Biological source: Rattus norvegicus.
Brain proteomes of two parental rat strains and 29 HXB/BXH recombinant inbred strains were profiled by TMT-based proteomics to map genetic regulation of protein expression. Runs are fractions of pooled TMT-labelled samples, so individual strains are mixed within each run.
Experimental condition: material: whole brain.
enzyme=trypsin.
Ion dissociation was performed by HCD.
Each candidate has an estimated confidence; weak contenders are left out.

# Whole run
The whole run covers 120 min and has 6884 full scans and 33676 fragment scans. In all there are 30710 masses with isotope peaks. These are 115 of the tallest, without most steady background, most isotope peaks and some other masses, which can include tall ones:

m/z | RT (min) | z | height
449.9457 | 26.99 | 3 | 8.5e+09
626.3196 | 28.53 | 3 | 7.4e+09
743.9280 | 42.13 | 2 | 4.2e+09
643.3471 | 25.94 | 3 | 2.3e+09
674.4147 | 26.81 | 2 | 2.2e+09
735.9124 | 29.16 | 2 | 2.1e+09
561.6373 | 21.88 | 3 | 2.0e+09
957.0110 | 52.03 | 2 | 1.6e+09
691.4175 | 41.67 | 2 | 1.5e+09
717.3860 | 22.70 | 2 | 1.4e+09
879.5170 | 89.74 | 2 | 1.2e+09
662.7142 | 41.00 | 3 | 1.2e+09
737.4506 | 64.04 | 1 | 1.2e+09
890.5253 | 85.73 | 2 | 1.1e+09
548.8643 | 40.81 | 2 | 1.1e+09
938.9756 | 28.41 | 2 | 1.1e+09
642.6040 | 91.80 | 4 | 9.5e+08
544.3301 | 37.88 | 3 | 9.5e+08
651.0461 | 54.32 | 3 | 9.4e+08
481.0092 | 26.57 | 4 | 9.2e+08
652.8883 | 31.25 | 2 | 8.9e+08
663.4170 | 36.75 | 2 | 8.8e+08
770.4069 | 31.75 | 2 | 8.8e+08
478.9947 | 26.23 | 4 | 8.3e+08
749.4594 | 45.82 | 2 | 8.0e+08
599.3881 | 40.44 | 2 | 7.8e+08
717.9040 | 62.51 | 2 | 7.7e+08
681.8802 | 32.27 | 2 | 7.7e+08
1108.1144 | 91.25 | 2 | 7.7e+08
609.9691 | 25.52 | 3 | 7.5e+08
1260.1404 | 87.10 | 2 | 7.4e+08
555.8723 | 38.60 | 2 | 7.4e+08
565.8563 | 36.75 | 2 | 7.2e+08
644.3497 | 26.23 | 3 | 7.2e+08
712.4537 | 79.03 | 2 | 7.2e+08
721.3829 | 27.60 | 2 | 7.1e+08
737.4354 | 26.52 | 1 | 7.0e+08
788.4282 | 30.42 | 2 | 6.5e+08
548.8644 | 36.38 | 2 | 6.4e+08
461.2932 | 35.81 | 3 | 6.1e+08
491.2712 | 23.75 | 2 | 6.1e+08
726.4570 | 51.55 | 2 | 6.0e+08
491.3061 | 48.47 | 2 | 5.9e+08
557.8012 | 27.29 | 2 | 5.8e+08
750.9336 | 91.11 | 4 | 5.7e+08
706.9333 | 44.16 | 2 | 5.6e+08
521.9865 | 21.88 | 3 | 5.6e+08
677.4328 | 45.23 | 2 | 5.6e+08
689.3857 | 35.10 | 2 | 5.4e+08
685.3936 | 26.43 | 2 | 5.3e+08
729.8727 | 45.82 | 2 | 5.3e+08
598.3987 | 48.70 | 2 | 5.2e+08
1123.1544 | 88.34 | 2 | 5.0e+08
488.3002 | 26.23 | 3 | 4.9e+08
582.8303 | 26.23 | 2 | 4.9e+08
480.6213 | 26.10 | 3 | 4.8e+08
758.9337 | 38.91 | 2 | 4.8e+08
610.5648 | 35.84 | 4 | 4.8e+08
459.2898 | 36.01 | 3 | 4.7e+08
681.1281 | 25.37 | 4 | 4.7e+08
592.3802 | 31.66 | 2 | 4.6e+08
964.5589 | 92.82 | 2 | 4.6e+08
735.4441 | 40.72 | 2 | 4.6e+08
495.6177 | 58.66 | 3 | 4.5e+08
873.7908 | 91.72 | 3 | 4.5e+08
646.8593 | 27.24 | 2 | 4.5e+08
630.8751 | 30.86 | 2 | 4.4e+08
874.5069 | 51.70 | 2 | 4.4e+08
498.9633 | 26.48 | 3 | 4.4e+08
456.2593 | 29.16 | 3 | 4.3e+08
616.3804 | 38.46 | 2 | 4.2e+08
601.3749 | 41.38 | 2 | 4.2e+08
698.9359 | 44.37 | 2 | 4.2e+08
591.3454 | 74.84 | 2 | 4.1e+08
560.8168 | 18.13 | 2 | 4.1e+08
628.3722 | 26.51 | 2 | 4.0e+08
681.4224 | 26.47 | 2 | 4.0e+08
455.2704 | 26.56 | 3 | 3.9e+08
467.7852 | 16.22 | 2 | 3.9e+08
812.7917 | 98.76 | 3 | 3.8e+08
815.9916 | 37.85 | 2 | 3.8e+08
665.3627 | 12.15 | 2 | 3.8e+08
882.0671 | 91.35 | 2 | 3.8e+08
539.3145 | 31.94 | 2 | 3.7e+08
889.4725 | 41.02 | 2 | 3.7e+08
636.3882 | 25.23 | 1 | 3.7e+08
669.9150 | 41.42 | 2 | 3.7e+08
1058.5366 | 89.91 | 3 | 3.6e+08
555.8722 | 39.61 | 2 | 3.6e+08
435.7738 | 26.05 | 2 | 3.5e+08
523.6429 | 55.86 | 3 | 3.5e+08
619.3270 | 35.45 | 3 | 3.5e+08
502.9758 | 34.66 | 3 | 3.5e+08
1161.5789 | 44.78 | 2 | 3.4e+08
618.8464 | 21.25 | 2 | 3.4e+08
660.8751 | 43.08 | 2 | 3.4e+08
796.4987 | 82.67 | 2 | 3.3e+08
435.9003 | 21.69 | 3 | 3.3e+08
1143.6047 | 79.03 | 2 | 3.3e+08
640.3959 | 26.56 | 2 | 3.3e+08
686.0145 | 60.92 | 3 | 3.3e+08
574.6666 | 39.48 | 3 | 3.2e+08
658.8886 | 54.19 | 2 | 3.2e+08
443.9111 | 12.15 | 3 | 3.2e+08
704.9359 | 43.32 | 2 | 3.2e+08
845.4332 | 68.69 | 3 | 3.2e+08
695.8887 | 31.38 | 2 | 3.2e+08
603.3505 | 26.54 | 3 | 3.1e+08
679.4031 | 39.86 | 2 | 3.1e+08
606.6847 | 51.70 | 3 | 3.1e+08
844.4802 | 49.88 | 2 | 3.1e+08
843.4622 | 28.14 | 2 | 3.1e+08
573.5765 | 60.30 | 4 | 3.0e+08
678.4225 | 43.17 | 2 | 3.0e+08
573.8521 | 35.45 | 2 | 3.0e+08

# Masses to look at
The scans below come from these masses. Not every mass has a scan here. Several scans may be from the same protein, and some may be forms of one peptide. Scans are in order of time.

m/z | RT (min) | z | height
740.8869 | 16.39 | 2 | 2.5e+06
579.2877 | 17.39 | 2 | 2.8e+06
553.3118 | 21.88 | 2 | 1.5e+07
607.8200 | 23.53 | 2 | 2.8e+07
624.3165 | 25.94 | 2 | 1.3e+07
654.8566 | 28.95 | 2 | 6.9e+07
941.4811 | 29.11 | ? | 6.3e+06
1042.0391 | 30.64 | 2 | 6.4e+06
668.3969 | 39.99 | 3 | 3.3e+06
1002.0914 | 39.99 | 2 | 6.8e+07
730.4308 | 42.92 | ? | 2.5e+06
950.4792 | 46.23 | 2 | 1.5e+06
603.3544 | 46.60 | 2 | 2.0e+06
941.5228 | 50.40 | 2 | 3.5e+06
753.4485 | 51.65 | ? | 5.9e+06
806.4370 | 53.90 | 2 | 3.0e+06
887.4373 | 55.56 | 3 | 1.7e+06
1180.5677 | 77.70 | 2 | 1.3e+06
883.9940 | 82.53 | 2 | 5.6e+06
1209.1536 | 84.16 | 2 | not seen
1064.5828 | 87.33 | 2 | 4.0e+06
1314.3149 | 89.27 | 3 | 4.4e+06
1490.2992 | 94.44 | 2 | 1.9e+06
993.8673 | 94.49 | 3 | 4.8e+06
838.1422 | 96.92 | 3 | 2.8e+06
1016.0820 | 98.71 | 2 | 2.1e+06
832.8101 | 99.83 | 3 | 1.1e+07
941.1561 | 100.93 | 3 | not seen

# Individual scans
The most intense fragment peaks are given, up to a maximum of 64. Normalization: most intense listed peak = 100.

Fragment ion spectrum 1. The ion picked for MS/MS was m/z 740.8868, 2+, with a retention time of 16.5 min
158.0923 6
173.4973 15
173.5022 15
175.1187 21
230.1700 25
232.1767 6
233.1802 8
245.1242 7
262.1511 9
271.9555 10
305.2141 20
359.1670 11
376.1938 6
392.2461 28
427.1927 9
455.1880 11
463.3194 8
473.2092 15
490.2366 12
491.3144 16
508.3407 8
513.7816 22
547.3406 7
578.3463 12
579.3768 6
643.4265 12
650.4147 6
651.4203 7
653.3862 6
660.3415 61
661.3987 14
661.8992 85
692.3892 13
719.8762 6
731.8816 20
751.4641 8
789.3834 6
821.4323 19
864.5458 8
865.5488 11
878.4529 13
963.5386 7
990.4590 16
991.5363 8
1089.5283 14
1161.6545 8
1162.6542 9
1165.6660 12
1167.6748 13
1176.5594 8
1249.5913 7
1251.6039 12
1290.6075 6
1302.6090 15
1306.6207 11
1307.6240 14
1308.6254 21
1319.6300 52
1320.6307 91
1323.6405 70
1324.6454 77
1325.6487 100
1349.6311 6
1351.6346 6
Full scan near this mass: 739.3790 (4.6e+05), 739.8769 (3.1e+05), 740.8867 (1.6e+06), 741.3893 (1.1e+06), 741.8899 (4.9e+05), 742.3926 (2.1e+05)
Proposed peptide: (+304.21)-SVSNEGLNNSR (confidence 99%)
From: Calmodulin-regulated spectrin-associated protein 2 (Camsap2, D4AEC2)
Peak assignments: y1-NH3 = 158.0923, y1 = 175.1187, y2-NH3 = 245.1242, y2 = 262.1511, intact tag = 305.2141, y3-NH3 = 359.1670, y3 = 376.1938, b1 = 392.2461, a2 = 463.3194, y4-NH3 = 473.2092, y4 = 490.2366, b2 = 491.3144, b3 = 578.3463, y6 = 660.3415, b4 = 692.3892, precursor-H2O++ = 731.8816, y7 = 789.3834, b5 = 821.4323, b6 = 878.4529, a7 = 963.5386, y9 = 990.4590, b7 = 991.5363, y10 = 1089.5283

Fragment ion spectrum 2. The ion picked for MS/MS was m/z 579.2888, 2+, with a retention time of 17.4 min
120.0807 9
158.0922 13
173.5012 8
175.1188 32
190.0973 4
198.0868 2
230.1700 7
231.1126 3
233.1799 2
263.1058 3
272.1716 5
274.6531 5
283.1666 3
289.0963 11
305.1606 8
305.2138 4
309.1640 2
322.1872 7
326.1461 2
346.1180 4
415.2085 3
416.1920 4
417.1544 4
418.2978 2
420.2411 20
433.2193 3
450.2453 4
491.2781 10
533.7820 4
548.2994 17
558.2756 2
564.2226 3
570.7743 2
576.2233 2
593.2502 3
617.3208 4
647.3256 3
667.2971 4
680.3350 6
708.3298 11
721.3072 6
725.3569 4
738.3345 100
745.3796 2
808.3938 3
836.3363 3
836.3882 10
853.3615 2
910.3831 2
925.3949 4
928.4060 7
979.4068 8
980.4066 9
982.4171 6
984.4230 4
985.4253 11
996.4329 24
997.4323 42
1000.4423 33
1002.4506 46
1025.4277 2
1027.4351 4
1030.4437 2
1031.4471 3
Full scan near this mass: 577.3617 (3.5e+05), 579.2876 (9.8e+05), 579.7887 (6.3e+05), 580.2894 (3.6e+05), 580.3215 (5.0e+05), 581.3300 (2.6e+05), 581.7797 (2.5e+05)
Proposed peptide: (+304.21)-DAGC(+57.02)QFR (confidence 99%)
From: Calmodulin-regulated spectrin-associated protein 1 (Camsap1, D3Z8E6)
Peak assignments: imm(F) = 120.0807, y1-NH3 = 158.0922, y1 = 175.1188, internal C(+57.02)Q = 289.0963, y2-NH3 = 305.1606, intact tag = 305.2138, y2 = 322.1872, internal GC(+57.02)Q = 346.1180, internal AGC(+57.02)Q = 417.1544, b1 = 420.2411, y3-NH3 = 433.2193, y3 = 450.2453, b2 = 491.2781, b3 = 548.2994, precursor-NH3++ = 570.7743, y4-NH3 = 593.2502, y5 = 667.2971, a4 = 680.3350, b4 = 708.3298, y6-NH3 = 721.3072, y6 = 738.3345, a5 = 808.3938, b5 = 836.3882

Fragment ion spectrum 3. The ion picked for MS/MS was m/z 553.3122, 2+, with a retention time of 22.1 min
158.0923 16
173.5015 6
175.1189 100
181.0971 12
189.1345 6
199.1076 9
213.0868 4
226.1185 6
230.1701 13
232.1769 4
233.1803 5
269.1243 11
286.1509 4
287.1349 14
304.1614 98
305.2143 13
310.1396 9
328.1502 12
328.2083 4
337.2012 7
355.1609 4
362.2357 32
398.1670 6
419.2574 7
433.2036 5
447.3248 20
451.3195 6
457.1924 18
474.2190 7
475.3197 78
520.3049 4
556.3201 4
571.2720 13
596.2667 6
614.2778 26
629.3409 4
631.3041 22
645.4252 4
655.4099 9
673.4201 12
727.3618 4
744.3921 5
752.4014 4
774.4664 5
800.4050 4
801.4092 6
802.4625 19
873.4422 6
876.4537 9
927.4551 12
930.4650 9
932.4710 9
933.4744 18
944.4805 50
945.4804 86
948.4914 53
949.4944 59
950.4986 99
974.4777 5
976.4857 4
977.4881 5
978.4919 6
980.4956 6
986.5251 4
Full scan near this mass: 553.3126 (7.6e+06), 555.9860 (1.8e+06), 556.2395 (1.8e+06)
Proposed peptide: (+304.21)-GLPTEER (confidence 99%)
From: PDZ domain-containing protein 8 (Pdzd8, D3ZXY2)
Peak assignments: y1-NH3 = 158.0923, y1 = 175.1189, internal PT-H2O = 181.0971, internal PT = 199.1076, y2-H2O = 286.1509, y2-NH3 = 287.1349, y2 = 304.1614, intact tag = 305.2143, internal PTE-H2O = 310.1396, internal PTE = 328.1502, b1 = 362.2357, y3 = 433.2036, a2 = 447.3248, internal PTEE = 457.1924, b2 = 475.3197, y5-NH3 = 614.2778, y5 = 631.3041, a4 = 645.4252, b4-H2O = 655.4099, b4 = 673.4201, y6-NH3 = 727.3618, y6 = 744.3921, a5 = 774.4664, b5 = 802.4625

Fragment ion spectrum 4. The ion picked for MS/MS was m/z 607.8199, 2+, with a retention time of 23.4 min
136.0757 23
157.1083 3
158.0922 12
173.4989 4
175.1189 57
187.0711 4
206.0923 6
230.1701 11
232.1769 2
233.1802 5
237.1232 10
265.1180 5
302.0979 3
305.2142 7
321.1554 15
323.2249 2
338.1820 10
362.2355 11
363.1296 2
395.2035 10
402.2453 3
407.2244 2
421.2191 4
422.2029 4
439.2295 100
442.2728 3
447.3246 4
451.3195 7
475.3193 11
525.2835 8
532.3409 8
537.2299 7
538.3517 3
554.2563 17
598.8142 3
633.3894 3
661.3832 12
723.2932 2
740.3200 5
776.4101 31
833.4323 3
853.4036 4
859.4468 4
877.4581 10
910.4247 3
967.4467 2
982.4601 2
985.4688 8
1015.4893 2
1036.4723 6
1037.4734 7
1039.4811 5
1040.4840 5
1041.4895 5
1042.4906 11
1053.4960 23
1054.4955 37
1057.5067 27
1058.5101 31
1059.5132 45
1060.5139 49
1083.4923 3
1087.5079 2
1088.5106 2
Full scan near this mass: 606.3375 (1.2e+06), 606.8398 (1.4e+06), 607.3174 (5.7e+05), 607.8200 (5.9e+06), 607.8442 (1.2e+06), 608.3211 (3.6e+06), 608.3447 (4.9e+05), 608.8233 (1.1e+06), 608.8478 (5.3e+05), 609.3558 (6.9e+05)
Proposed peptide: (+304.21)-GLGEDTYR (confidence 99%)
From: Mitochondrial glutamate carrier 2 (Slc25a18, Q505J6)
Peak assignments: imm(Y) = 136.0757, y1-H2O = 157.1083, y1-NH3 = 158.0922, y1 = 175.1189, internal GE = 187.0711, internal TY-CO = 237.1232, internal TY = 265.1180, internal GED = 302.0979, intact tag = 305.2142, y2-NH3 = 321.1554, y2 = 338.1820, b1 = 362.2355, y3-H2O = 421.2191, y3-NH3 = 422.2029, y3 = 439.2295, a2 = 447.3246, b2 = 475.3193, b3 = 532.3409, y4-NH3 = 537.2299, y4 = 554.2563, precursor-H2O++ = 598.8142, a4 = 633.3894, b4 = 661.3832, y6-NH3 = 723.2932, y6 = 740.3200, b5 = 776.4101, y7 = 853.4036, b6-H2O = 859.4468, b6 = 877.4581

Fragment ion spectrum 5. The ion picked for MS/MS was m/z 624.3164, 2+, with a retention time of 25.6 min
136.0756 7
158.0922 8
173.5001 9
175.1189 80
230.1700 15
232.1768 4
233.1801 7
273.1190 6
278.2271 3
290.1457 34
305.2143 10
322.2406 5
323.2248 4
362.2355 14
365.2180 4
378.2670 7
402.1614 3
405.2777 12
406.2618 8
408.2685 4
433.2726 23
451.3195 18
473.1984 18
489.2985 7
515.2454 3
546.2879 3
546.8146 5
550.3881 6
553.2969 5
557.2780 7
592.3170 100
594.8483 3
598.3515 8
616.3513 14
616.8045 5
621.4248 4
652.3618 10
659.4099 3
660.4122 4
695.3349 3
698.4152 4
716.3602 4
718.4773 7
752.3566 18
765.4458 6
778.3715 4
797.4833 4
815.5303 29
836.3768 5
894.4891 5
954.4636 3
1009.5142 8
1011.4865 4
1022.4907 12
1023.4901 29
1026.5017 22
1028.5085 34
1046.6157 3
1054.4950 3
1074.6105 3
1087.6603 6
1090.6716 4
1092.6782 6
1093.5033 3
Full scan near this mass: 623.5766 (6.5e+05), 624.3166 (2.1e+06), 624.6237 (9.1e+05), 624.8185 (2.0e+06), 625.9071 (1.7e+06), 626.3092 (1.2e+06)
Proposed peptide: (+304.21)-TM(+15.99)YLEDR (confidence 99%)
From: Ras-related protein Rab-6A (Rab6a, A6I6Q2)
Peak assignments: imm(Y) = 136.0756, y1-NH3 = 158.0922, y1 = 175.1189, y2-NH3 = 273.1190, y2 = 290.1457, intact tag = 305.2143, a1 = 378.2670, y3-NH3 = 402.1614, b1 = 406.2618, b2-CH4SO = 489.2985, y4-NH3 = 515.2454, b2 = 553.2969, precursor-CH4SO++ = 592.3170, b3-CH4SO = 652.3618, y5 = 695.3349, b3 = 716.3602, b4-CH4SO = 765.4458, y6-CH4SO = 778.3715, b5-CH4SO = 894.4891, b6-CH4SO = 1009.5142

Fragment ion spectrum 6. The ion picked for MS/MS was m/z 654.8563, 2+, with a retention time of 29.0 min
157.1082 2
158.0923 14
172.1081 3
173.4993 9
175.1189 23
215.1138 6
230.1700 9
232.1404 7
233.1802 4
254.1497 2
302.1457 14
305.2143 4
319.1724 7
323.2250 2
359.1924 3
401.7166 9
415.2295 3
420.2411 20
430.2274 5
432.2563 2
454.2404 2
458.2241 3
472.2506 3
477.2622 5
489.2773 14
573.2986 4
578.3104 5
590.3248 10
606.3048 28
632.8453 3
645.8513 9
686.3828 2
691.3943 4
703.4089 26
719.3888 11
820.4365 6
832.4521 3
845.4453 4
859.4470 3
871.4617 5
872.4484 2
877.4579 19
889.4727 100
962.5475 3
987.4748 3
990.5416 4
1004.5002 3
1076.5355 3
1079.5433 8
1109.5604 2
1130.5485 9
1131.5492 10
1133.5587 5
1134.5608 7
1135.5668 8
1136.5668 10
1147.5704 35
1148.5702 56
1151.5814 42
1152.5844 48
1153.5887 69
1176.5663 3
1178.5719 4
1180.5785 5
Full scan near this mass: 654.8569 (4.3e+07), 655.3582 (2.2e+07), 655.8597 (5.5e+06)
Proposed peptide: (+304.21)-DGEITGLSGR (confidence 99%)
From: Tripeptidyl-peptidase 2 (Tpp2, Q64560)
Peak assignments: y1-H2O = 157.1082, y1-NH3 = 158.0923, y1 = 175.1189, y2-NH3 = 215.1138, y2 = 232.1404, y3-NH3 = 302.1457, intact tag = 305.2143, y3 = 319.1724, internal TGLS = 359.1924, y4-NH3 = 415.2295, b1 = 420.2411, y4 = 432.2563, y5-NH3 = 472.2506, b2 = 477.2622, y5 = 489.2773, y6-NH3 = 573.2986, a3 = 578.3104, y6 = 590.3248, b3 = 606.3048, precursor-H2O++ = 645.8513, y7-NH3 = 686.3828, a4 = 691.3943, y7 = 703.4089, b4 = 719.3888, b5 = 820.4365, y8 = 832.4521, b6-H2O = 859.4470, y9-H2O = 871.4617, y9-NH3 = 872.4484, b6 = 877.4579, y9 = 889.4727, a7 = 962.5475, b7 = 990.5416

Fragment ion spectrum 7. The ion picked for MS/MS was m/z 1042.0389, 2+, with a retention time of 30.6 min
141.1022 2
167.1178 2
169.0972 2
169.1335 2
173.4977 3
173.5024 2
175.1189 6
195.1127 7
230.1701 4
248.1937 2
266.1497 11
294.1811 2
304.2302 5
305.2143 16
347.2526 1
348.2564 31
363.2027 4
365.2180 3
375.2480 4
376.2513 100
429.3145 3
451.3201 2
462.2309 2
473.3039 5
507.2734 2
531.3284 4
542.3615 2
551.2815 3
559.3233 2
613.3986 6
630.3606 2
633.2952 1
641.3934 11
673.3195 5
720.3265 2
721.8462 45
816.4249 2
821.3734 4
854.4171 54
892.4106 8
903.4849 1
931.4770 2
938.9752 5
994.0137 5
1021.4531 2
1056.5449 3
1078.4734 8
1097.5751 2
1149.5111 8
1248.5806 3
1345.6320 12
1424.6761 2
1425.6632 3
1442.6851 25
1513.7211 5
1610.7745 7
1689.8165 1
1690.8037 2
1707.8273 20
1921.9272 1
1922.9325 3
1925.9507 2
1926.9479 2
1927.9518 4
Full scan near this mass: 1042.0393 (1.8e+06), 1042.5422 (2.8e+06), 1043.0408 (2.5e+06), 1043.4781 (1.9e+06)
Proposed peptide: (+304.21)-APPAPPVAGEATSGNSAER (confidence 99%)
From: Inner nuclear membrane protein Man1 (Lemd3, A0A8I6GK62)
Peak assignments: internal PA-CO = 141.1022, internal PP-CO = 167.1178, internal PA = 169.0972, y1 = 175.1189, internal PP = 195.1127, internal PPA = 266.1497, internal PPV = 294.1811, intact tag = 305.2143, a1 = 348.2564, internal PPAP = 363.2027, internal APPV = 365.2180, b1 = 376.2513, y4 = 462.2309, b2 = 473.3039, a3 = 542.3615, internal PPVAGE = 551.2815, internal PPAPPV = 559.3233, a4 = 613.3986, y6 = 633.2952, b4 = 641.3934, y14++ = 673.3195, y7 = 720.3265, y15++ = 721.8462, y8 = 821.3734, y18++ = 854.4171, y9 = 892.4106, y10 = 1021.4531, y11 = 1078.4734, y12 = 1149.5111, y13 = 1248.5806, y14 = 1345.6320, y15-H2O = 1424.6761, y15-NH3 = 1425.6632, y15 = 1442.6851, y16 = 1513.7211, y17 = 1610.7745, y18-H2O = 1689.8165, y18-NH3 = 1690.8037, y18 = 1707.8273

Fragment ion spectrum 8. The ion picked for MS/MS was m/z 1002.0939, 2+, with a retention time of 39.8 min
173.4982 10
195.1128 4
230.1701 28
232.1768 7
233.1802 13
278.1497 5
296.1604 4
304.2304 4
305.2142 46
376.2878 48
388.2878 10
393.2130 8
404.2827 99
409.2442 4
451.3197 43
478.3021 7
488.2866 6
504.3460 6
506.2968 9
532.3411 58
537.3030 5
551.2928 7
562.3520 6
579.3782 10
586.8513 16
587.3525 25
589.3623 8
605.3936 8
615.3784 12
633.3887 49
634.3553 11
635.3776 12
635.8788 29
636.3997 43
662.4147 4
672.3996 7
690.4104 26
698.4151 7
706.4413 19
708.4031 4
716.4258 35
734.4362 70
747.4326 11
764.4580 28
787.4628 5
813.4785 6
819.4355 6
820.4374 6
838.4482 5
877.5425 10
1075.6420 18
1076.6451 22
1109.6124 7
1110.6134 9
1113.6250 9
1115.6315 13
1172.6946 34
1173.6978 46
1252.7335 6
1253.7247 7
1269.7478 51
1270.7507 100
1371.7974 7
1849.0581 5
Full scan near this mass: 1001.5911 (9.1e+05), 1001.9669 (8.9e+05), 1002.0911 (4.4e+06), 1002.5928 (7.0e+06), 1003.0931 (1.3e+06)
Proposed peptide: (+304.21)-VQTTPPPTIQGQK(+304.21) (confidence 99%)
From: AP2-associated protein kinase 1 (Aak1, A0A8I6A6D5)
Peak assignments: internal PP = 195.1128, internal TPP-H2O = 278.1497, internal TPP = 296.1604, intact tag = 305.2142, a1 = 376.2878, internal TPPP = 393.2130, b1 = 404.2827, internal PPTI = 409.2442, y1 = 451.3197, a2 = 504.3460, internal PPPTI = 506.2968, b2 = 532.3411, internal PPTIQ = 537.3030, y2-NH3 = 562.3520, y2 = 579.3782, y8++ = 586.8513, a3 = 605.3936, b3-H2O = 615.3784, b3 = 633.3887, internal PPPTIQ = 634.3553, y9++ = 635.3776, y3 = 636.3997, a4 = 706.4413, b4-H2O = 716.4258, b4 = 734.4362, y4-NH3 = 747.4326, y4 = 764.4580, b5-H2O = 813.4785, y5 = 877.5425, y7 = 1075.6420, y7 13C = 1076.6451, b8-NH3 = 1109.6124, b8-NH3 13C = 1110.6134, y8 = 1172.6946, y8 13C = 1173.6978, y9 = 1269.7478

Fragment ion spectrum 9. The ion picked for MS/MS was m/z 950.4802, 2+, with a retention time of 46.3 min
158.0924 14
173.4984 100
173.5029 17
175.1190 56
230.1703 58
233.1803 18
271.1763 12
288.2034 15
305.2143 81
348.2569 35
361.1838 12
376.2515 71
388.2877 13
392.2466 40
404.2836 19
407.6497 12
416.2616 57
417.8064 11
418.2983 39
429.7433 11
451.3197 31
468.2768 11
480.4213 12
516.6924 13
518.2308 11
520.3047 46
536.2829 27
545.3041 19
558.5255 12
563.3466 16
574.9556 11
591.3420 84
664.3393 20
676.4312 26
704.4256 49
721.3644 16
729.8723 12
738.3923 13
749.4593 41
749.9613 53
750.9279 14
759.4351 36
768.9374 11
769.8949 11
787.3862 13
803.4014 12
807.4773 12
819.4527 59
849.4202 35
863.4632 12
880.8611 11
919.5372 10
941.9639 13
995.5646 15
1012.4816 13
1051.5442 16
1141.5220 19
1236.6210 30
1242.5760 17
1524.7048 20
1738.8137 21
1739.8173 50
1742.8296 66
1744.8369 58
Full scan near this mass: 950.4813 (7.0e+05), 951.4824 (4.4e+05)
Proposed peptide: (+304.21)-AC(+57.02)QGQYETIEQLR (confidence 99%)
From: Potential RabGAP (Tbc1d10a, Q566D9)
Peak assignments: y1-NH3 = 158.0924, y1 = 175.1190, y2-NH3 = 271.1763, y2 = 288.2034, intact tag = 305.2143, a1 = 348.2569, b1 = 376.2515, y3 = 416.2616, b2 = 536.2829, y4 = 545.3041, b3 = 664.3393, b4 = 721.3644, y6 = 759.4351, b5 = 849.4202, precursor-NH3++ = 941.9639, b6 = 1012.4816, y8 = 1051.5442, b7 = 1141.5220, y10 = 1236.6210, b8 = 1242.5760, y12 = 1524.7048

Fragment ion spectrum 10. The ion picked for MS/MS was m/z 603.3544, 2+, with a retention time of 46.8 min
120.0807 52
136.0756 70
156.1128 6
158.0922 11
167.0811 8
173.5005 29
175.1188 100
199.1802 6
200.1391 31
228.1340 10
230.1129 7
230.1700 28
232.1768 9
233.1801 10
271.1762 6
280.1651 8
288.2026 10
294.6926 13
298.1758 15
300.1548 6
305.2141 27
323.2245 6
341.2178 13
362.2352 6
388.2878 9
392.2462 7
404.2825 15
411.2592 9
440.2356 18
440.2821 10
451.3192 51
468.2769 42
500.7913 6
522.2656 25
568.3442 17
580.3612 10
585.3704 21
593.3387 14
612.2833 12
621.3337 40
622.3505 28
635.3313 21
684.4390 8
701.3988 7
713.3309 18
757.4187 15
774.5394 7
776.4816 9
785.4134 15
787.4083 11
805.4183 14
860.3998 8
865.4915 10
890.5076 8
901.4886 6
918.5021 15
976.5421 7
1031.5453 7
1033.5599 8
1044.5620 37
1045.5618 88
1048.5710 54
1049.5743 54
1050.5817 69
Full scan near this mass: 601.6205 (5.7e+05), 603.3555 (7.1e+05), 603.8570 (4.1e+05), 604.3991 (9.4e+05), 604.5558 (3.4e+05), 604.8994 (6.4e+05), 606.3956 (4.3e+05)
Proposed peptide: (+304.21)-GC(+57.02)VPSLIR (confidence 99%)
From: Thioredoxin reductase 2, mitochondrial (Txnrd2, Q9Z0J5)
Peak assignments: y1-NH3 = 158.0922, y1 = 175.1188, y2-NH3 = 271.1762, internal PSL-H2O = 280.1651, y2 = 288.2026, internal PSL = 298.1758, intact tag = 305.2141, b1 = 362.2352, internal PSLI = 411.2592, b2 = 522.2656, y5-NH3 = 568.3442, y5 = 585.3704, a3 = 593.3387, b3 = 621.3337, y6 = 684.4390, b5-H2O = 787.4083, b5 = 805.4183, a6 = 890.5076, b6 = 918.5021

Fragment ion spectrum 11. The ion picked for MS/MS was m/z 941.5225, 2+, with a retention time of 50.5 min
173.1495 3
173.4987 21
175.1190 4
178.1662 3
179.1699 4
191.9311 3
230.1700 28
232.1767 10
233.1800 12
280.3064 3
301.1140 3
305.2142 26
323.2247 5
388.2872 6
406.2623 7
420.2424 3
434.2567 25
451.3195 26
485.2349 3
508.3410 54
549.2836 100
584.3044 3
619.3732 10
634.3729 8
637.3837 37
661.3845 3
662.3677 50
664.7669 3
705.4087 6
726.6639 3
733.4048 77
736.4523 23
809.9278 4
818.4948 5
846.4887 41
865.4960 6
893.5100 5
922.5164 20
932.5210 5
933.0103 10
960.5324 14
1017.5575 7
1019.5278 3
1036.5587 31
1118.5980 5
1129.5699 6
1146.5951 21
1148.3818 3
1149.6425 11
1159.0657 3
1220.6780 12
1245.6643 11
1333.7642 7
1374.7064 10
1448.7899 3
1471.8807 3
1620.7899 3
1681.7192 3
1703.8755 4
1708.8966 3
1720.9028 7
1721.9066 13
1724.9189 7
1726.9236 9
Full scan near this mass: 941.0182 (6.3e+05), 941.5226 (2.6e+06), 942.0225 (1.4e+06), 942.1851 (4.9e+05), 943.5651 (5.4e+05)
Proposed peptide: (+304.21)-EDIAINGEVEGK(+304.21) (confidence 99%)
From: Neurofilament medium polypeptide (Nefm, P12839)
Peak assignments: internal NGE = 301.1140, intact tag = 305.2142, a1 = 406.2623, b1 = 434.2567, y1 = 451.3195, y2 = 508.3410, b2 = 549.2836, y3-H2O = 619.3732, a3 = 634.3729, y3 = 637.3837, b3 = 662.3677, a4 = 705.4087, b4 = 733.4048, y4 = 736.4523, a5 = 818.4948, b5 = 846.4887, y5 = 865.4960, y6 = 922.5164, precursor-H2O++ = 932.5210, precursor-NH3++ = 933.0103, b6 = 960.5324, b7 = 1017.5575, y7-NH3 = 1019.5278, y7 = 1036.5587, a8 = 1118.5980, b8-NH3 = 1129.5699, b8 = 1146.5951, y8 = 1149.6425, y9 = 1220.6780, b9 = 1245.6643, y10 = 1333.7642, b10 = 1374.7064, y11 = 1448.7899

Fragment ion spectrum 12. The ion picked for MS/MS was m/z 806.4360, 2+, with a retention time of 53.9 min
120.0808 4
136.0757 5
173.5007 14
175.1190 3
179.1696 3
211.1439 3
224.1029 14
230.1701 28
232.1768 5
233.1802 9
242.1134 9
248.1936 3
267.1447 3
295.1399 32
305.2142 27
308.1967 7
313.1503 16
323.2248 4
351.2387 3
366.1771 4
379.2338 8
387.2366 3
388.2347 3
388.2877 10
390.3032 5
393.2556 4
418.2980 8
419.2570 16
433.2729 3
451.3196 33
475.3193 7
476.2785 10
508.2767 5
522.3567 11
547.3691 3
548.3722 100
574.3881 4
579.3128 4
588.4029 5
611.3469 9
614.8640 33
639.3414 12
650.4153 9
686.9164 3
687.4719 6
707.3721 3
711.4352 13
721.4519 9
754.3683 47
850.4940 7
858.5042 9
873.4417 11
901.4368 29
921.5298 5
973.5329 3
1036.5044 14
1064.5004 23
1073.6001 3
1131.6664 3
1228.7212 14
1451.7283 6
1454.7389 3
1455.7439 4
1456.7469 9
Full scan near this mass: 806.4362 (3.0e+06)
Proposed peptide: (+304.21)-NGYDFYPK(+304.21) (confidence 99%)
From: Tripeptidyl-peptidase 2 (Tpp2, Q64560)
Peak assignments: imm(F) = 120.0808, imm(Y) = 136.0757, intact tag = 305.2142, b1 = 419.2570, y1 = 451.3196, b2 = 476.2785, y2 = 548.3722, a3 = 611.3469, b3 = 639.3414, y3 = 711.4352, b4 = 754.3683, y4 = 858.5042, a5 = 873.4417, b5 = 901.4368, y5 = 973.5329, a6 = 1036.5044, b6 = 1064.5004

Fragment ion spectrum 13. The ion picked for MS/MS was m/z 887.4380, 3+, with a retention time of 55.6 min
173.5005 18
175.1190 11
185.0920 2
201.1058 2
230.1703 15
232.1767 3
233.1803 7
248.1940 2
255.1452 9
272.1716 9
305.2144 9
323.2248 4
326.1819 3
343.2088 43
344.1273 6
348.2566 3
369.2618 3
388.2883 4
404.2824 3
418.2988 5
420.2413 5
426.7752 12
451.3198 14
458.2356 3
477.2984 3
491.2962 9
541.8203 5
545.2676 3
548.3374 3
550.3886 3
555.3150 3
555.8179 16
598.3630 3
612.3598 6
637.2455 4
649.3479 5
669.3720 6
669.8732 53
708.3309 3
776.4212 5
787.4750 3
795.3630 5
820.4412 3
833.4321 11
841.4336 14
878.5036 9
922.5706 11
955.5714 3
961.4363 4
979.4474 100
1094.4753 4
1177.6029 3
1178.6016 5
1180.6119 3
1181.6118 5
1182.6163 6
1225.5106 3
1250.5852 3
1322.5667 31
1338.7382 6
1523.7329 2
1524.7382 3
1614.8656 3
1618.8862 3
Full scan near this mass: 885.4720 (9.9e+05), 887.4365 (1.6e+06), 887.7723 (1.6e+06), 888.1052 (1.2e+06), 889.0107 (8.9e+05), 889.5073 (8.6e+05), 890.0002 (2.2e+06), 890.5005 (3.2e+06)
Proposed peptide: (+304.21)-K(+304.21)DEELDPMDPSSYSDAPR (confidence 99%)
From: Polyglutamine-binding protein 1 (Pqbp1, Q6PCT5)
Peak assignments: y1 = 175.1190, internal PS = 185.0920, y2-NH3 = 255.1452, y2 = 272.1716, intact tag = 305.2144, y3-NH3 = 326.1819, y3 = 343.2088, internal DPM = 344.1273, b1++ = 369.2618, b2++ = 426.7752, y4 = 458.2356, b3++ = 491.2962, y5 = 545.2676, b4++ = 555.8179, b5++ = 612.3598, internal PSSYSD = 637.2455, b6++ = 669.8732, y6 = 708.3309, y7 = 795.3630, b9++ = 841.4336, y9-H2O = 961.4363, y9 = 979.4474, y10 = 1094.4753, y11 = 1225.5106, y12 = 1322.5667, b6 = 1338.7382

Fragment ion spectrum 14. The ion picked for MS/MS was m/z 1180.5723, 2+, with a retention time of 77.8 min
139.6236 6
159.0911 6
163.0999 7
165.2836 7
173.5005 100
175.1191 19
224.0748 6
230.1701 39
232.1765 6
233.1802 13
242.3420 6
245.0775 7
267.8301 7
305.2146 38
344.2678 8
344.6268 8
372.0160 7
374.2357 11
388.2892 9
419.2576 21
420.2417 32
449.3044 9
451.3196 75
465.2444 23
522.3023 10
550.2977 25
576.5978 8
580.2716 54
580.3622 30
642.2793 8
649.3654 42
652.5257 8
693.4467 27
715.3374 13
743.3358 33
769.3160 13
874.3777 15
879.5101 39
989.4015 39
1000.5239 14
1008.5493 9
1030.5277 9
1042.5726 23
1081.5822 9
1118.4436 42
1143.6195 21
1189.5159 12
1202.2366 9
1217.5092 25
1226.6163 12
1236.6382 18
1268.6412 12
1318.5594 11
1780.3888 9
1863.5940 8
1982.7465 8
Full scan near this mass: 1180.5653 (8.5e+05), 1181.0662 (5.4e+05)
Proposed peptide: (+304.21)-C(+57.02)DYMDEVTYGELEK(+304.21) (confidence 99%)
From: Heterogeneous nuclear ribonucleoprotein U-like protein 2 (Hnrnpul2, A6HZV0)
Peak assignments: internal DE = 245.0775, intact tag = 305.2146, y1 = 451.3196, b1 = 465.2444, b2 = 580.2716, y2 = 580.3622, y3 = 693.4467, a3 = 715.3374, b3 = 743.3358, b4 = 874.3777, y5 = 879.5101, b5 = 989.4015, y6 = 1042.5726, b6 = 1118.4436, y7 = 1143.6195, a7 = 1189.5159, b7 = 1217.5092, b8 = 1318.5594

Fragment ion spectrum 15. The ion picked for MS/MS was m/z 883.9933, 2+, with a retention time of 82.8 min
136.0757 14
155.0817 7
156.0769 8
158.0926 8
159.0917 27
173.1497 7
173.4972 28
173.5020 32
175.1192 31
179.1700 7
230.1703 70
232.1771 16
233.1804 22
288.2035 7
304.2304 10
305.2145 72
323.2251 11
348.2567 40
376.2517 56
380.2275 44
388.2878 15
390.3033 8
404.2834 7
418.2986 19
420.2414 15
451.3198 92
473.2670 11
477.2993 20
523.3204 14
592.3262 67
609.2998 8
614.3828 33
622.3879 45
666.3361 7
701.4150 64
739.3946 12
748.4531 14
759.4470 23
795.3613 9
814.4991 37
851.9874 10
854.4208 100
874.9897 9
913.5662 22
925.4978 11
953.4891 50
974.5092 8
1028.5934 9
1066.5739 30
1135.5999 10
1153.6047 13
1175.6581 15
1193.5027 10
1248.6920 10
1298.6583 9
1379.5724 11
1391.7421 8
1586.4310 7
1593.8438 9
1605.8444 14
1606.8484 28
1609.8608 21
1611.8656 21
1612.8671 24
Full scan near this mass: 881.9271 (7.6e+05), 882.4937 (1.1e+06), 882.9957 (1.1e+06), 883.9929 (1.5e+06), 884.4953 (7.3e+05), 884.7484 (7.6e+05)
Proposed peptide: (+304.21)-ATDFDVLSYK(+304.21) (confidence 99%)
From: Phosphatidylinositol-3-phosphatase SAC1 (Sacm1l, Q9ES21)
Peak assignments: imm(Y) = 136.0757, intact tag = 305.2145, a1 = 348.2567, b1 = 376.2517, y1 = 451.3198, b2 = 477.2993, b3 = 592.3262, y2 = 614.3828, y3 = 701.4150, b4 = 739.3946, y4 = 814.4991, b5 = 854.4208, precursor-H2O++ = 874.9897, y5 = 913.5662, a6 = 925.4978, b6 = 953.4891, y6 = 1028.5934, b7 = 1066.5739, b8-H2O = 1135.5999, b8 = 1153.6047, y7 = 1175.6581, b9-H2O = 1298.6583, y9 = 1391.7421

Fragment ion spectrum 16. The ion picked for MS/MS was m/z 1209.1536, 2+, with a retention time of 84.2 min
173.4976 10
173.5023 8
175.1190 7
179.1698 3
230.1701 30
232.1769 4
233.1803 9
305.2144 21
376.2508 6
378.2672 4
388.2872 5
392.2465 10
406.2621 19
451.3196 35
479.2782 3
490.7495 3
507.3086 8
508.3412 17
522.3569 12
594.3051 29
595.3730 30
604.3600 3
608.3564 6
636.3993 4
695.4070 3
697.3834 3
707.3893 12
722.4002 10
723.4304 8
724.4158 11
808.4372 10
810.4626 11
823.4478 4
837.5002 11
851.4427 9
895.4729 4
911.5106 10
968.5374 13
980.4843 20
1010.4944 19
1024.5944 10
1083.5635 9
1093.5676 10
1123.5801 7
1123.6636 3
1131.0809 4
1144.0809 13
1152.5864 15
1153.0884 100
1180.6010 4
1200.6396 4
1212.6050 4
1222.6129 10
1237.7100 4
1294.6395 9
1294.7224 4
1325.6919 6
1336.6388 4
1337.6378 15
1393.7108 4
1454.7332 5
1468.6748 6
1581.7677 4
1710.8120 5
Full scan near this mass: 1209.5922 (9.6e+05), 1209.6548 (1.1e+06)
Proposed peptide: (+304.21)-SSDLTSDLGNVLTSSNAK(+304.21) (confidence 99%)
From: Acyl-CoA-binding domain-containing protein 5 (Acbd5, A0FKI7)
Peak assignments: intact tag = 305.2144, b1 = 392.2465, y1 = 451.3196, b2 = 479.2782, y2 = 522.3569, b3 = 594.3051, y3 = 636.3993, y11-H2O++ = 695.4070, b4 = 707.3893, y4 = 723.4304, b5 = 808.4372, y5 = 810.4626, b6 = 895.4729, y6 = 911.5106, b7 = 1010.4944, y7 = 1024.5944, b8 = 1123.5801, y8 = 1123.6636, b9 = 1180.6010, precursor-NH3++ = 1200.6396, y9 = 1237.7100, b10 = 1294.6395, y10 = 1294.7224, b11 = 1393.7108

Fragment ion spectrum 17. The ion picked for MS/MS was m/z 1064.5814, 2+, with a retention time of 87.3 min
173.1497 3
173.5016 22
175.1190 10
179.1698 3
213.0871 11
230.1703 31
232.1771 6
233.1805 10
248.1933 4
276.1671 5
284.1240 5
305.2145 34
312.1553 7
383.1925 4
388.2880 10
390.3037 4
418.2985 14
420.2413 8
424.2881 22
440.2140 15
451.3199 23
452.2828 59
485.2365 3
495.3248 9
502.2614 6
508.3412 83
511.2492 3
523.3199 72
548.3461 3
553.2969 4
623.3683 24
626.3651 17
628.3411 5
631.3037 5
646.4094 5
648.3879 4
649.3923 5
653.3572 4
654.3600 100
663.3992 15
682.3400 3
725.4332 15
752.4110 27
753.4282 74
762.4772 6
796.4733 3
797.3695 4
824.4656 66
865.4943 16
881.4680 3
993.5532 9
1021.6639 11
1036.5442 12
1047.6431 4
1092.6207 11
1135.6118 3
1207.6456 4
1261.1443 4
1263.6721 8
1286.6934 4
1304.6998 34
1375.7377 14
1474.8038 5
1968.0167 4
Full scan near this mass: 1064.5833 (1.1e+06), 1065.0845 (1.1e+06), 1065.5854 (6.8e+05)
Proposed peptide: (+304.21)-FAMVAPDVQIEDGK(+304.21) (confidence 99%)
From: SUMO-activating enzyme subunit 2 (Uba2, B1WC32)
Peak assignments: internal PD = 213.0871, internal APD = 284.1240, intact tag = 305.2145, internal PDV = 312.1553, internal VAPD = 383.1925, a1 = 424.2881, internal PDVQ = 440.2140, y1 = 451.3199, b1 = 452.2828, a2 = 495.3248, y2 = 508.3412, b2 = 523.3199, internal PDVQI = 553.2969, y3 = 623.3683, a3 = 626.3651, b3 = 654.3600, internal PDVQIE = 682.3400, a4 = 725.4332, y4 = 752.4110, b4 = 753.4282, a5 = 796.4733, b5 = 824.4656, y5 = 865.4943, y6 = 993.5532, b7 = 1036.5442, y7 = 1092.6207, b8 = 1135.6118, y8 = 1207.6456, b9 = 1263.6721, y9-H2O = 1286.6934, y9 = 1304.6998, y10 = 1375.7377, y11 = 1474.8038

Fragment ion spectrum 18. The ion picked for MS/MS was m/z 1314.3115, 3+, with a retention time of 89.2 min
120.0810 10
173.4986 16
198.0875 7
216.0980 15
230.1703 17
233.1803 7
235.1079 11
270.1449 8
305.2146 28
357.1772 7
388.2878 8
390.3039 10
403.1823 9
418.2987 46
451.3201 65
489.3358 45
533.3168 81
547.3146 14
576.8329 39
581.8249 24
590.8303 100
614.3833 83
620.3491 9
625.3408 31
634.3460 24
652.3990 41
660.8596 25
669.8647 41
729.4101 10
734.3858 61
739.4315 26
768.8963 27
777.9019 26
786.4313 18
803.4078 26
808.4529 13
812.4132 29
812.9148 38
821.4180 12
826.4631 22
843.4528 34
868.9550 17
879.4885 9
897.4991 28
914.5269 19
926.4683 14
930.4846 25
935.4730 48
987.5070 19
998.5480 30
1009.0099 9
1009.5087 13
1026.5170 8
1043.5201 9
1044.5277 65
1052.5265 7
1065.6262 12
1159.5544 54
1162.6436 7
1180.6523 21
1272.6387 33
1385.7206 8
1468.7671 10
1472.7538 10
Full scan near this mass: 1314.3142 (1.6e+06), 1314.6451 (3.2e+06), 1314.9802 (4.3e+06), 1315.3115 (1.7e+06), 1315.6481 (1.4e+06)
Proposed peptide: (+304.21)-LAYSSAM(+15.99)LSSAESSLDFSQSSSLLNGGSGGDYK(+304.21) (confidence 90%)
From: Neurofilament medium polypeptide (Nefm, P12839)
Peak assignments: imm(F) = 120.0810, intact tag = 305.2146, a1 = 390.3039, internal SSLD = 403.1823, b1 = 418.2987, y1 = 451.3201, b2 = 489.3358, y2 = 614.3833, b3 = 652.3990, y3 = 729.4101, b4 = 739.4315, y4 = 786.4313, b5-H2O = 808.4529, b5 = 826.4631, y5 = 843.4528, b6-H2O = 879.4885, b6 = 897.4991, y6 = 930.4846, y7 = 987.5070, b7-H2O = 1026.5170, b7 = 1044.5277, b9-CH4SO = 1180.6523

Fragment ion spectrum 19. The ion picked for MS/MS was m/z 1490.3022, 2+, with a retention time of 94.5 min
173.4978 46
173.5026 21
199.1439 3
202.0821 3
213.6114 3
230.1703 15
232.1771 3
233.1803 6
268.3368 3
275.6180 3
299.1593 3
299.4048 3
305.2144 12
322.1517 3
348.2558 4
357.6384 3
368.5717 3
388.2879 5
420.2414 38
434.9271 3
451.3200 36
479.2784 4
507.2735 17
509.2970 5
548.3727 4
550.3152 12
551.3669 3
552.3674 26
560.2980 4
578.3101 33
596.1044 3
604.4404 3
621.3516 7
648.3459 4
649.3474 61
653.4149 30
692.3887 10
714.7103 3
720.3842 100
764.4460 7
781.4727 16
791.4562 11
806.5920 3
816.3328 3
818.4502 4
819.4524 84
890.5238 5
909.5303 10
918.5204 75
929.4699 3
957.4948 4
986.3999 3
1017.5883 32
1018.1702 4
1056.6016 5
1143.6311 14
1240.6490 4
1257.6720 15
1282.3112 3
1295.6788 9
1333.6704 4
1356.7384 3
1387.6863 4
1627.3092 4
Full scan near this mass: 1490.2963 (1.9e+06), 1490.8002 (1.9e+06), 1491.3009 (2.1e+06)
Proposed peptide: (+304.21)-DSAAAVVVYDITNVNSFQQTTK(+304.21) (confidence 99%)
From: Ras-related protein Rab-6A (Rab6a, A6I6Q2)
Peak assignments: internal VV = 199.1439, internal NS = 202.0821, intact tag = 305.2144, b1 = 420.2414, y1 = 451.3200, a2 = 479.2784, b2 = 507.2735, a3 = 550.3152, y2 = 552.3674, b3-H2O = 560.2980, b3 = 578.3101, a4 = 621.3516, b4 = 649.3474, y3 = 653.4149, a5 = 692.3887, b5 = 720.3842, y4-NH3 = 764.4460, y4 = 781.4727, a6 = 791.4562, b6 = 819.4524, a7 = 890.5238, y5 = 909.5303, b7 = 918.5204, b8 = 1017.5883, y6 = 1056.6016, y7 = 1143.6311, y8-NH3 = 1240.6490, y8 = 1257.6720, b10 = 1295.6788, y9 = 1356.7384

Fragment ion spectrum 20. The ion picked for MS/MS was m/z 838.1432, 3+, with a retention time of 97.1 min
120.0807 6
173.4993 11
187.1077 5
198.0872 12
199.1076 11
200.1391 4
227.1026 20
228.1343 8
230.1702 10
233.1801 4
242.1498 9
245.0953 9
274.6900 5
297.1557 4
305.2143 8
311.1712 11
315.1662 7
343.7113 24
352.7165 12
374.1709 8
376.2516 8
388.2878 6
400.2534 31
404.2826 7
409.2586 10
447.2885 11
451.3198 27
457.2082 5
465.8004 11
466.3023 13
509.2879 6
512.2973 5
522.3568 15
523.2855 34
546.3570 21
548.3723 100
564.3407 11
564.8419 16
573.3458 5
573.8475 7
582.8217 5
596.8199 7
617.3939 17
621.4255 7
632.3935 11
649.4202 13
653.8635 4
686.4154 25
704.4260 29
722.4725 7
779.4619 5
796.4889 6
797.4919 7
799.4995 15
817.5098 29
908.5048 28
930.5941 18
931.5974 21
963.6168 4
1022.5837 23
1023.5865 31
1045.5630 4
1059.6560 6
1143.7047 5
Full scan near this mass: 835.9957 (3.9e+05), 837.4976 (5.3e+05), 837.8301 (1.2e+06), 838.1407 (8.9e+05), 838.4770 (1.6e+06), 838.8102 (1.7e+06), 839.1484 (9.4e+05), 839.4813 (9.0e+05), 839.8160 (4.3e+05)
Proposed peptide: (+304.21)-VLDFEHFLPM(+15.99)LQTVAK(+304.21) (confidence 99%)
From: Myosin light polypeptide 6 (Myl6, Q64119)
Peak assignments: imm(F) = 120.0807, intact tag = 305.2143, b1 = 404.2826, y1 = 451.3198, y2 = 522.3568, b6++ = 523.2855, b7++ = 596.8199, y3 = 621.4255, b3 = 632.3935, y4 = 722.4725, b4 = 779.4619, b5 = 908.5048, y6 = 963.6168, b6 = 1045.5630, y8-CH4SO = 1143.7047

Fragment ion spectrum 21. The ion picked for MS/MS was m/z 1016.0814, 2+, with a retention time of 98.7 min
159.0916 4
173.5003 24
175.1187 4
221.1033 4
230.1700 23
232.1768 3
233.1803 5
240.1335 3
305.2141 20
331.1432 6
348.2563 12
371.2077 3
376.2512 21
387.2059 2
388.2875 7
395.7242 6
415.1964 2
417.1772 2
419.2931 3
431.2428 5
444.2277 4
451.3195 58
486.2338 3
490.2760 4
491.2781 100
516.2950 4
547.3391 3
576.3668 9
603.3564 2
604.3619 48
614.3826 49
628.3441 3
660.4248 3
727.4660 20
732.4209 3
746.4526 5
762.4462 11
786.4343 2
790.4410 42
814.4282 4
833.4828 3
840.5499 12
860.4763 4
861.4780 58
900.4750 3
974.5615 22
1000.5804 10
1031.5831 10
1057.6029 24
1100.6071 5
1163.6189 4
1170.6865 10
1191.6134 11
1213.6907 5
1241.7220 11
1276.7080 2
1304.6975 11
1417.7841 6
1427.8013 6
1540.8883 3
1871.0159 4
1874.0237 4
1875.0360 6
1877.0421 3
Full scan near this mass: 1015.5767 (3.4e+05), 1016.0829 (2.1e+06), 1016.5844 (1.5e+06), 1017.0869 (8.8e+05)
Proposed peptide: (+304.21)-ADIWALGC(+57.02)LLYK(+304.21) (confidence 99%)
From: AP2-associated protein kinase 1 (Aak1, A0A8I6A6D5)
Peak assignments: imm(W) = 159.0916, intact tag = 305.2141, internal LGC(+57.02) = 331.1432, a1 = 348.2563, internal IWA = 371.2077, b1 = 376.2512, internal C(+57.02)LL = 387.2059, internal DIW = 415.1964, internal LGC(+57.02)L = 444.2277, y1 = 451.3195, internal DIWA = 486.2338, b2 = 491.2781, a3 = 576.3668, b3 = 604.3619, y2 = 614.3826, y3 = 727.4660, a4 = 762.4462, b4 = 790.4410, a5 = 833.4828, y4 = 840.5499, b5 = 861.4780, b6 = 974.5615, y5 = 1000.5804, b7 = 1031.5831, y6 = 1057.6029, a8 = 1163.6189, y7 = 1170.6865, b8 = 1191.6134, y8 = 1241.7220, a9 = 1276.7080, b9 = 1304.6975, b10 = 1417.7841, y9 = 1427.8013, y10 = 1540.8883

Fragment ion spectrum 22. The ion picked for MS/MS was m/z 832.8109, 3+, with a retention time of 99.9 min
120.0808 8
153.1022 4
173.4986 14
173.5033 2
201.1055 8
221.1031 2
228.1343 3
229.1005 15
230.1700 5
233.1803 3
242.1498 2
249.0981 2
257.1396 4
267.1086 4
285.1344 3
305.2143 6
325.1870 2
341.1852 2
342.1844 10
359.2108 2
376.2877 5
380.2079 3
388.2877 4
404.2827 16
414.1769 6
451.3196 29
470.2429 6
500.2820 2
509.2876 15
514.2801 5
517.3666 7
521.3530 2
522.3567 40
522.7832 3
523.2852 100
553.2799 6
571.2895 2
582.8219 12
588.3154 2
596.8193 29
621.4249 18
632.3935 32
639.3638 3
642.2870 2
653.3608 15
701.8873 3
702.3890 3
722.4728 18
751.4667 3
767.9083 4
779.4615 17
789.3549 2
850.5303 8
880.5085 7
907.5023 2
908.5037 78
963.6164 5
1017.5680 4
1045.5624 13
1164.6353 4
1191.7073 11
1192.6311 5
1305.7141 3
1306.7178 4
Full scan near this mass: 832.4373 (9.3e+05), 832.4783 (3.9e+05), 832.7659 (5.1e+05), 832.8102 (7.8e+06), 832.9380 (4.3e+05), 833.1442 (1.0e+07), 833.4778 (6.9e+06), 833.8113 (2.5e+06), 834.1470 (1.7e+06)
Against scan 20, the neutral mass is about 16.00 Da lighter. Recurring here: that scan's b6, b6++, b7++, y1, y2, y3, y4 and y6.
Proposed peptide: (+304.21)-VLDFEHFLPMLQTVAK(+304.21) (confidence 99%)
From: Myosin light polypeptide 6 (Myl6, Q64119)
Peak assignments: imm(F) = 120.0808, internal PM-CO = 201.1055, internal PM = 229.1005, internal LQ = 242.1498, internal EH-H2O = 249.0981, internal HF-CO = 257.1396, internal EH = 267.1086, internal HF = 285.1344, intact tag = 305.2143, internal LPM = 342.1844, a1 = 376.2877, b1 = 404.2827, internal FEH = 414.1769, y1 = 451.3196, internal PMLQ = 470.2429, b6-H2O++ = 514.2801, b2 = 517.3666, y2 = 522.3567, b6++ = 523.2852, internal PMLQT = 571.2895, b7++ = 596.8193, y3 = 621.4249, b3 = 632.3935, b8++ = 653.3608, b9++ = 701.8873, b9++ 13C = 702.3890, y4 = 722.4728, a4 = 751.4667, b4 = 779.4615, y5 = 850.5303, a5 = 880.5085, b5 = 908.5037, y6 = 963.6164, a6 = 1017.5680, b6 = 1045.5624, a7 = 1164.6353, y8 = 1191.7073, b7 = 1192.6311, b8 = 1305.7141, b8 13C = 1306.7178

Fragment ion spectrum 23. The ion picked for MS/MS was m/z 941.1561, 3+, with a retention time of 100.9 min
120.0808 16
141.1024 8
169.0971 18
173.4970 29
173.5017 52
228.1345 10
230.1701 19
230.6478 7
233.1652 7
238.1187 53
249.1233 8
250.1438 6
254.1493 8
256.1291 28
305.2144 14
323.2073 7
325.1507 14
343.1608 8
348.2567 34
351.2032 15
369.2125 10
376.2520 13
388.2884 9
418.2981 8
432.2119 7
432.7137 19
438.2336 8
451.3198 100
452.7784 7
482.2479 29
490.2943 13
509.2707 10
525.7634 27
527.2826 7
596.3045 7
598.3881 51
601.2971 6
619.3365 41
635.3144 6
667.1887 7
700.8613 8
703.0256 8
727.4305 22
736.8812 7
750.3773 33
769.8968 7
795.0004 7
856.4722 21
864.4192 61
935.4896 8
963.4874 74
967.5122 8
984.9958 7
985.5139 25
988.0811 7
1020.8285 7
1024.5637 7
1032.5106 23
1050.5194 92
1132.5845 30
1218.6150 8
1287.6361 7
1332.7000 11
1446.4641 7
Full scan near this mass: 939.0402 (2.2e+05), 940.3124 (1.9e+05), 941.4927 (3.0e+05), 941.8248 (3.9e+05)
Proposed peptide: (+304.21)-ANEMNVSPASLASLFEEEFK(+304.21) (confidence 99%)
From: cysteine--tRNA ligase (Cars2, A0A8I5ZXZ9)
Peak assignments: imm(F) = 120.0808, internal PA-CO = 141.1024, internal PA = 169.0971, internal SPA-H2O = 238.1187, internal SPA = 256.1291, intact tag = 305.2144, internal SPAS = 343.1608, a1 = 348.2567, internal PASL = 369.2125, b1 = 376.2520, y1 = 451.3198, b2 = 490.2943, internal PASLAS = 527.2826, y2 = 598.3881, b3 = 619.3365, y3 = 727.4305, b4 = 750.3773, y4 = 856.4722, b5 = 864.4192, precursor-NH3+++ = 935.4896, b6 = 963.4874, y5-H2O = 967.5122, y5 = 985.5139, b7-H2O = 1032.5106, b7 = 1050.5194, y6 = 1132.5845, b9 = 1218.6150, b10-H2O = 1287.6361, y8 = 1332.7000

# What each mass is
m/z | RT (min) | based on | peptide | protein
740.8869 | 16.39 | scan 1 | (+304.21)-SVSNEGLNNSR | Camsap2
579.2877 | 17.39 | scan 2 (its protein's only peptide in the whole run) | (+304.21)-DAGC(+57.02)QFR | Camsap1 (rests on one peptide)
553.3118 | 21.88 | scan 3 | (+304.21)-GLPTEER | Pdzd8
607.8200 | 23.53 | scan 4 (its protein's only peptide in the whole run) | (+304.21)-GLGEDTYR | Slc25a18 (rests on one peptide)
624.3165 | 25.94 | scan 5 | (+304.21)-TM(+15.99)YLEDR | Rab6a
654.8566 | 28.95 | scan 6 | (+304.21)-DGEITGLSGR | Tpp2
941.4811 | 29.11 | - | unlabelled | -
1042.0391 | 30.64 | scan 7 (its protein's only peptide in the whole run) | (+304.21)-APPAPPVAGEATSGNSAER | Lemd3 (rests on one peptide)
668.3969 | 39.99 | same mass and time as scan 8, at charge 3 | (+304.21)-VQTTPPPTIQGQK(+304.21) | Aak1
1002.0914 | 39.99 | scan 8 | (+304.21)-VQTTPPPTIQGQK(+304.21) | Aak1
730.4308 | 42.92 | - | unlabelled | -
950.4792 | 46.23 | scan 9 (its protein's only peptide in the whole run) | (+304.21)-AC(+57.02)QGQYETIEQLR | Tbc1d10a (rests on one peptide)
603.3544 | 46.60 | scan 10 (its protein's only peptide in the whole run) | (+304.21)-GC(+57.02)VPSLIR | Txnrd2 (rests on one peptide)
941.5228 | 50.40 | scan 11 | (+304.21)-EDIAINGEVEGK(+304.21) | Nefm
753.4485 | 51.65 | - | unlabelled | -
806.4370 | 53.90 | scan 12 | (+304.21)-NGYDFYPK(+304.21) | Tpp2
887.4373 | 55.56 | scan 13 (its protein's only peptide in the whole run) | (+304.21)-K(+304.21)DEELDPMDPSSYSDAPR | Pqbp1 (rests on one peptide)
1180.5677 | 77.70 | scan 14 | (+304.21)-C(+57.02)DYMDEVTYGELEK(+304.21) | Hnrnpul2
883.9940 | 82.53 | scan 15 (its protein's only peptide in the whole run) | (+304.21)-ATDFDVLSYK(+304.21) | Sacm1l (rests on one peptide)
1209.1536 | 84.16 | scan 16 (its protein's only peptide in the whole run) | (+304.21)-SSDLTSDLGNVLTSSNAK(+304.21) | Acbd5 (rests on one peptide)
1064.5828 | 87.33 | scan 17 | (+304.21)-FAMVAPDVQIEDGK(+304.21) | Uba2
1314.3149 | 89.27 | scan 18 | (+304.21)-LAYSSAM(+15.99)LSSAESSLDFSQSSSLLNGGSGGDYK(+304.21) | Nefm
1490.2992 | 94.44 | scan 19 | (+304.21)-DSAAAVVVYDITNVNSFQQTTK(+304.21) | Rab6a
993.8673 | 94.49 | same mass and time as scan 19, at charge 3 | (+304.21)-DSAAAVVVYDITNVNSFQQTTK(+304.21) | Rab6a
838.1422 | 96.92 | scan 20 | (+304.21)-VLDFEHFLPM(+15.99)LQTVAK(+304.21) | Myl6
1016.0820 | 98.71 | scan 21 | (+304.21)-ADIWALGC(+57.02)LLYK(+304.21) | Aak1
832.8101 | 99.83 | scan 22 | (+304.21)-VLDFEHFLPMLQTVAK(+304.21) | Myl6
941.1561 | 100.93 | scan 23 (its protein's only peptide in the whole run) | (+304.21)-ANEMNVSPASLASLFEEEFK(+304.21) | Cars2 (rests on one peptide)

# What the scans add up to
- Scans 5 and 19: 2 peptides of Ras-related protein Rab-6A (Rab6a, A6I6Q2). These scans cover residues 54-60 and 85-106 of its 208 residues.
- Scans 6 and 12: 2 peptides of Tripeptidyl-peptidase 2 (Tpp2, Q64560). These scans cover residues 86-95 and 116-123 of its 1249 residues.
- Scans 8 and 21: 2 peptides of AP2-associated protein kinase 1 (Aak1, A0A8I6A6D5). These scans cover residues 243-254 and 604-616 of its 1305 residues.
- Scans 11 and 18: 2 peptides of Neurofilament medium polypeptide (Nefm, P12839). These scans cover residues 62-94 and 728-739 of its 846 residues.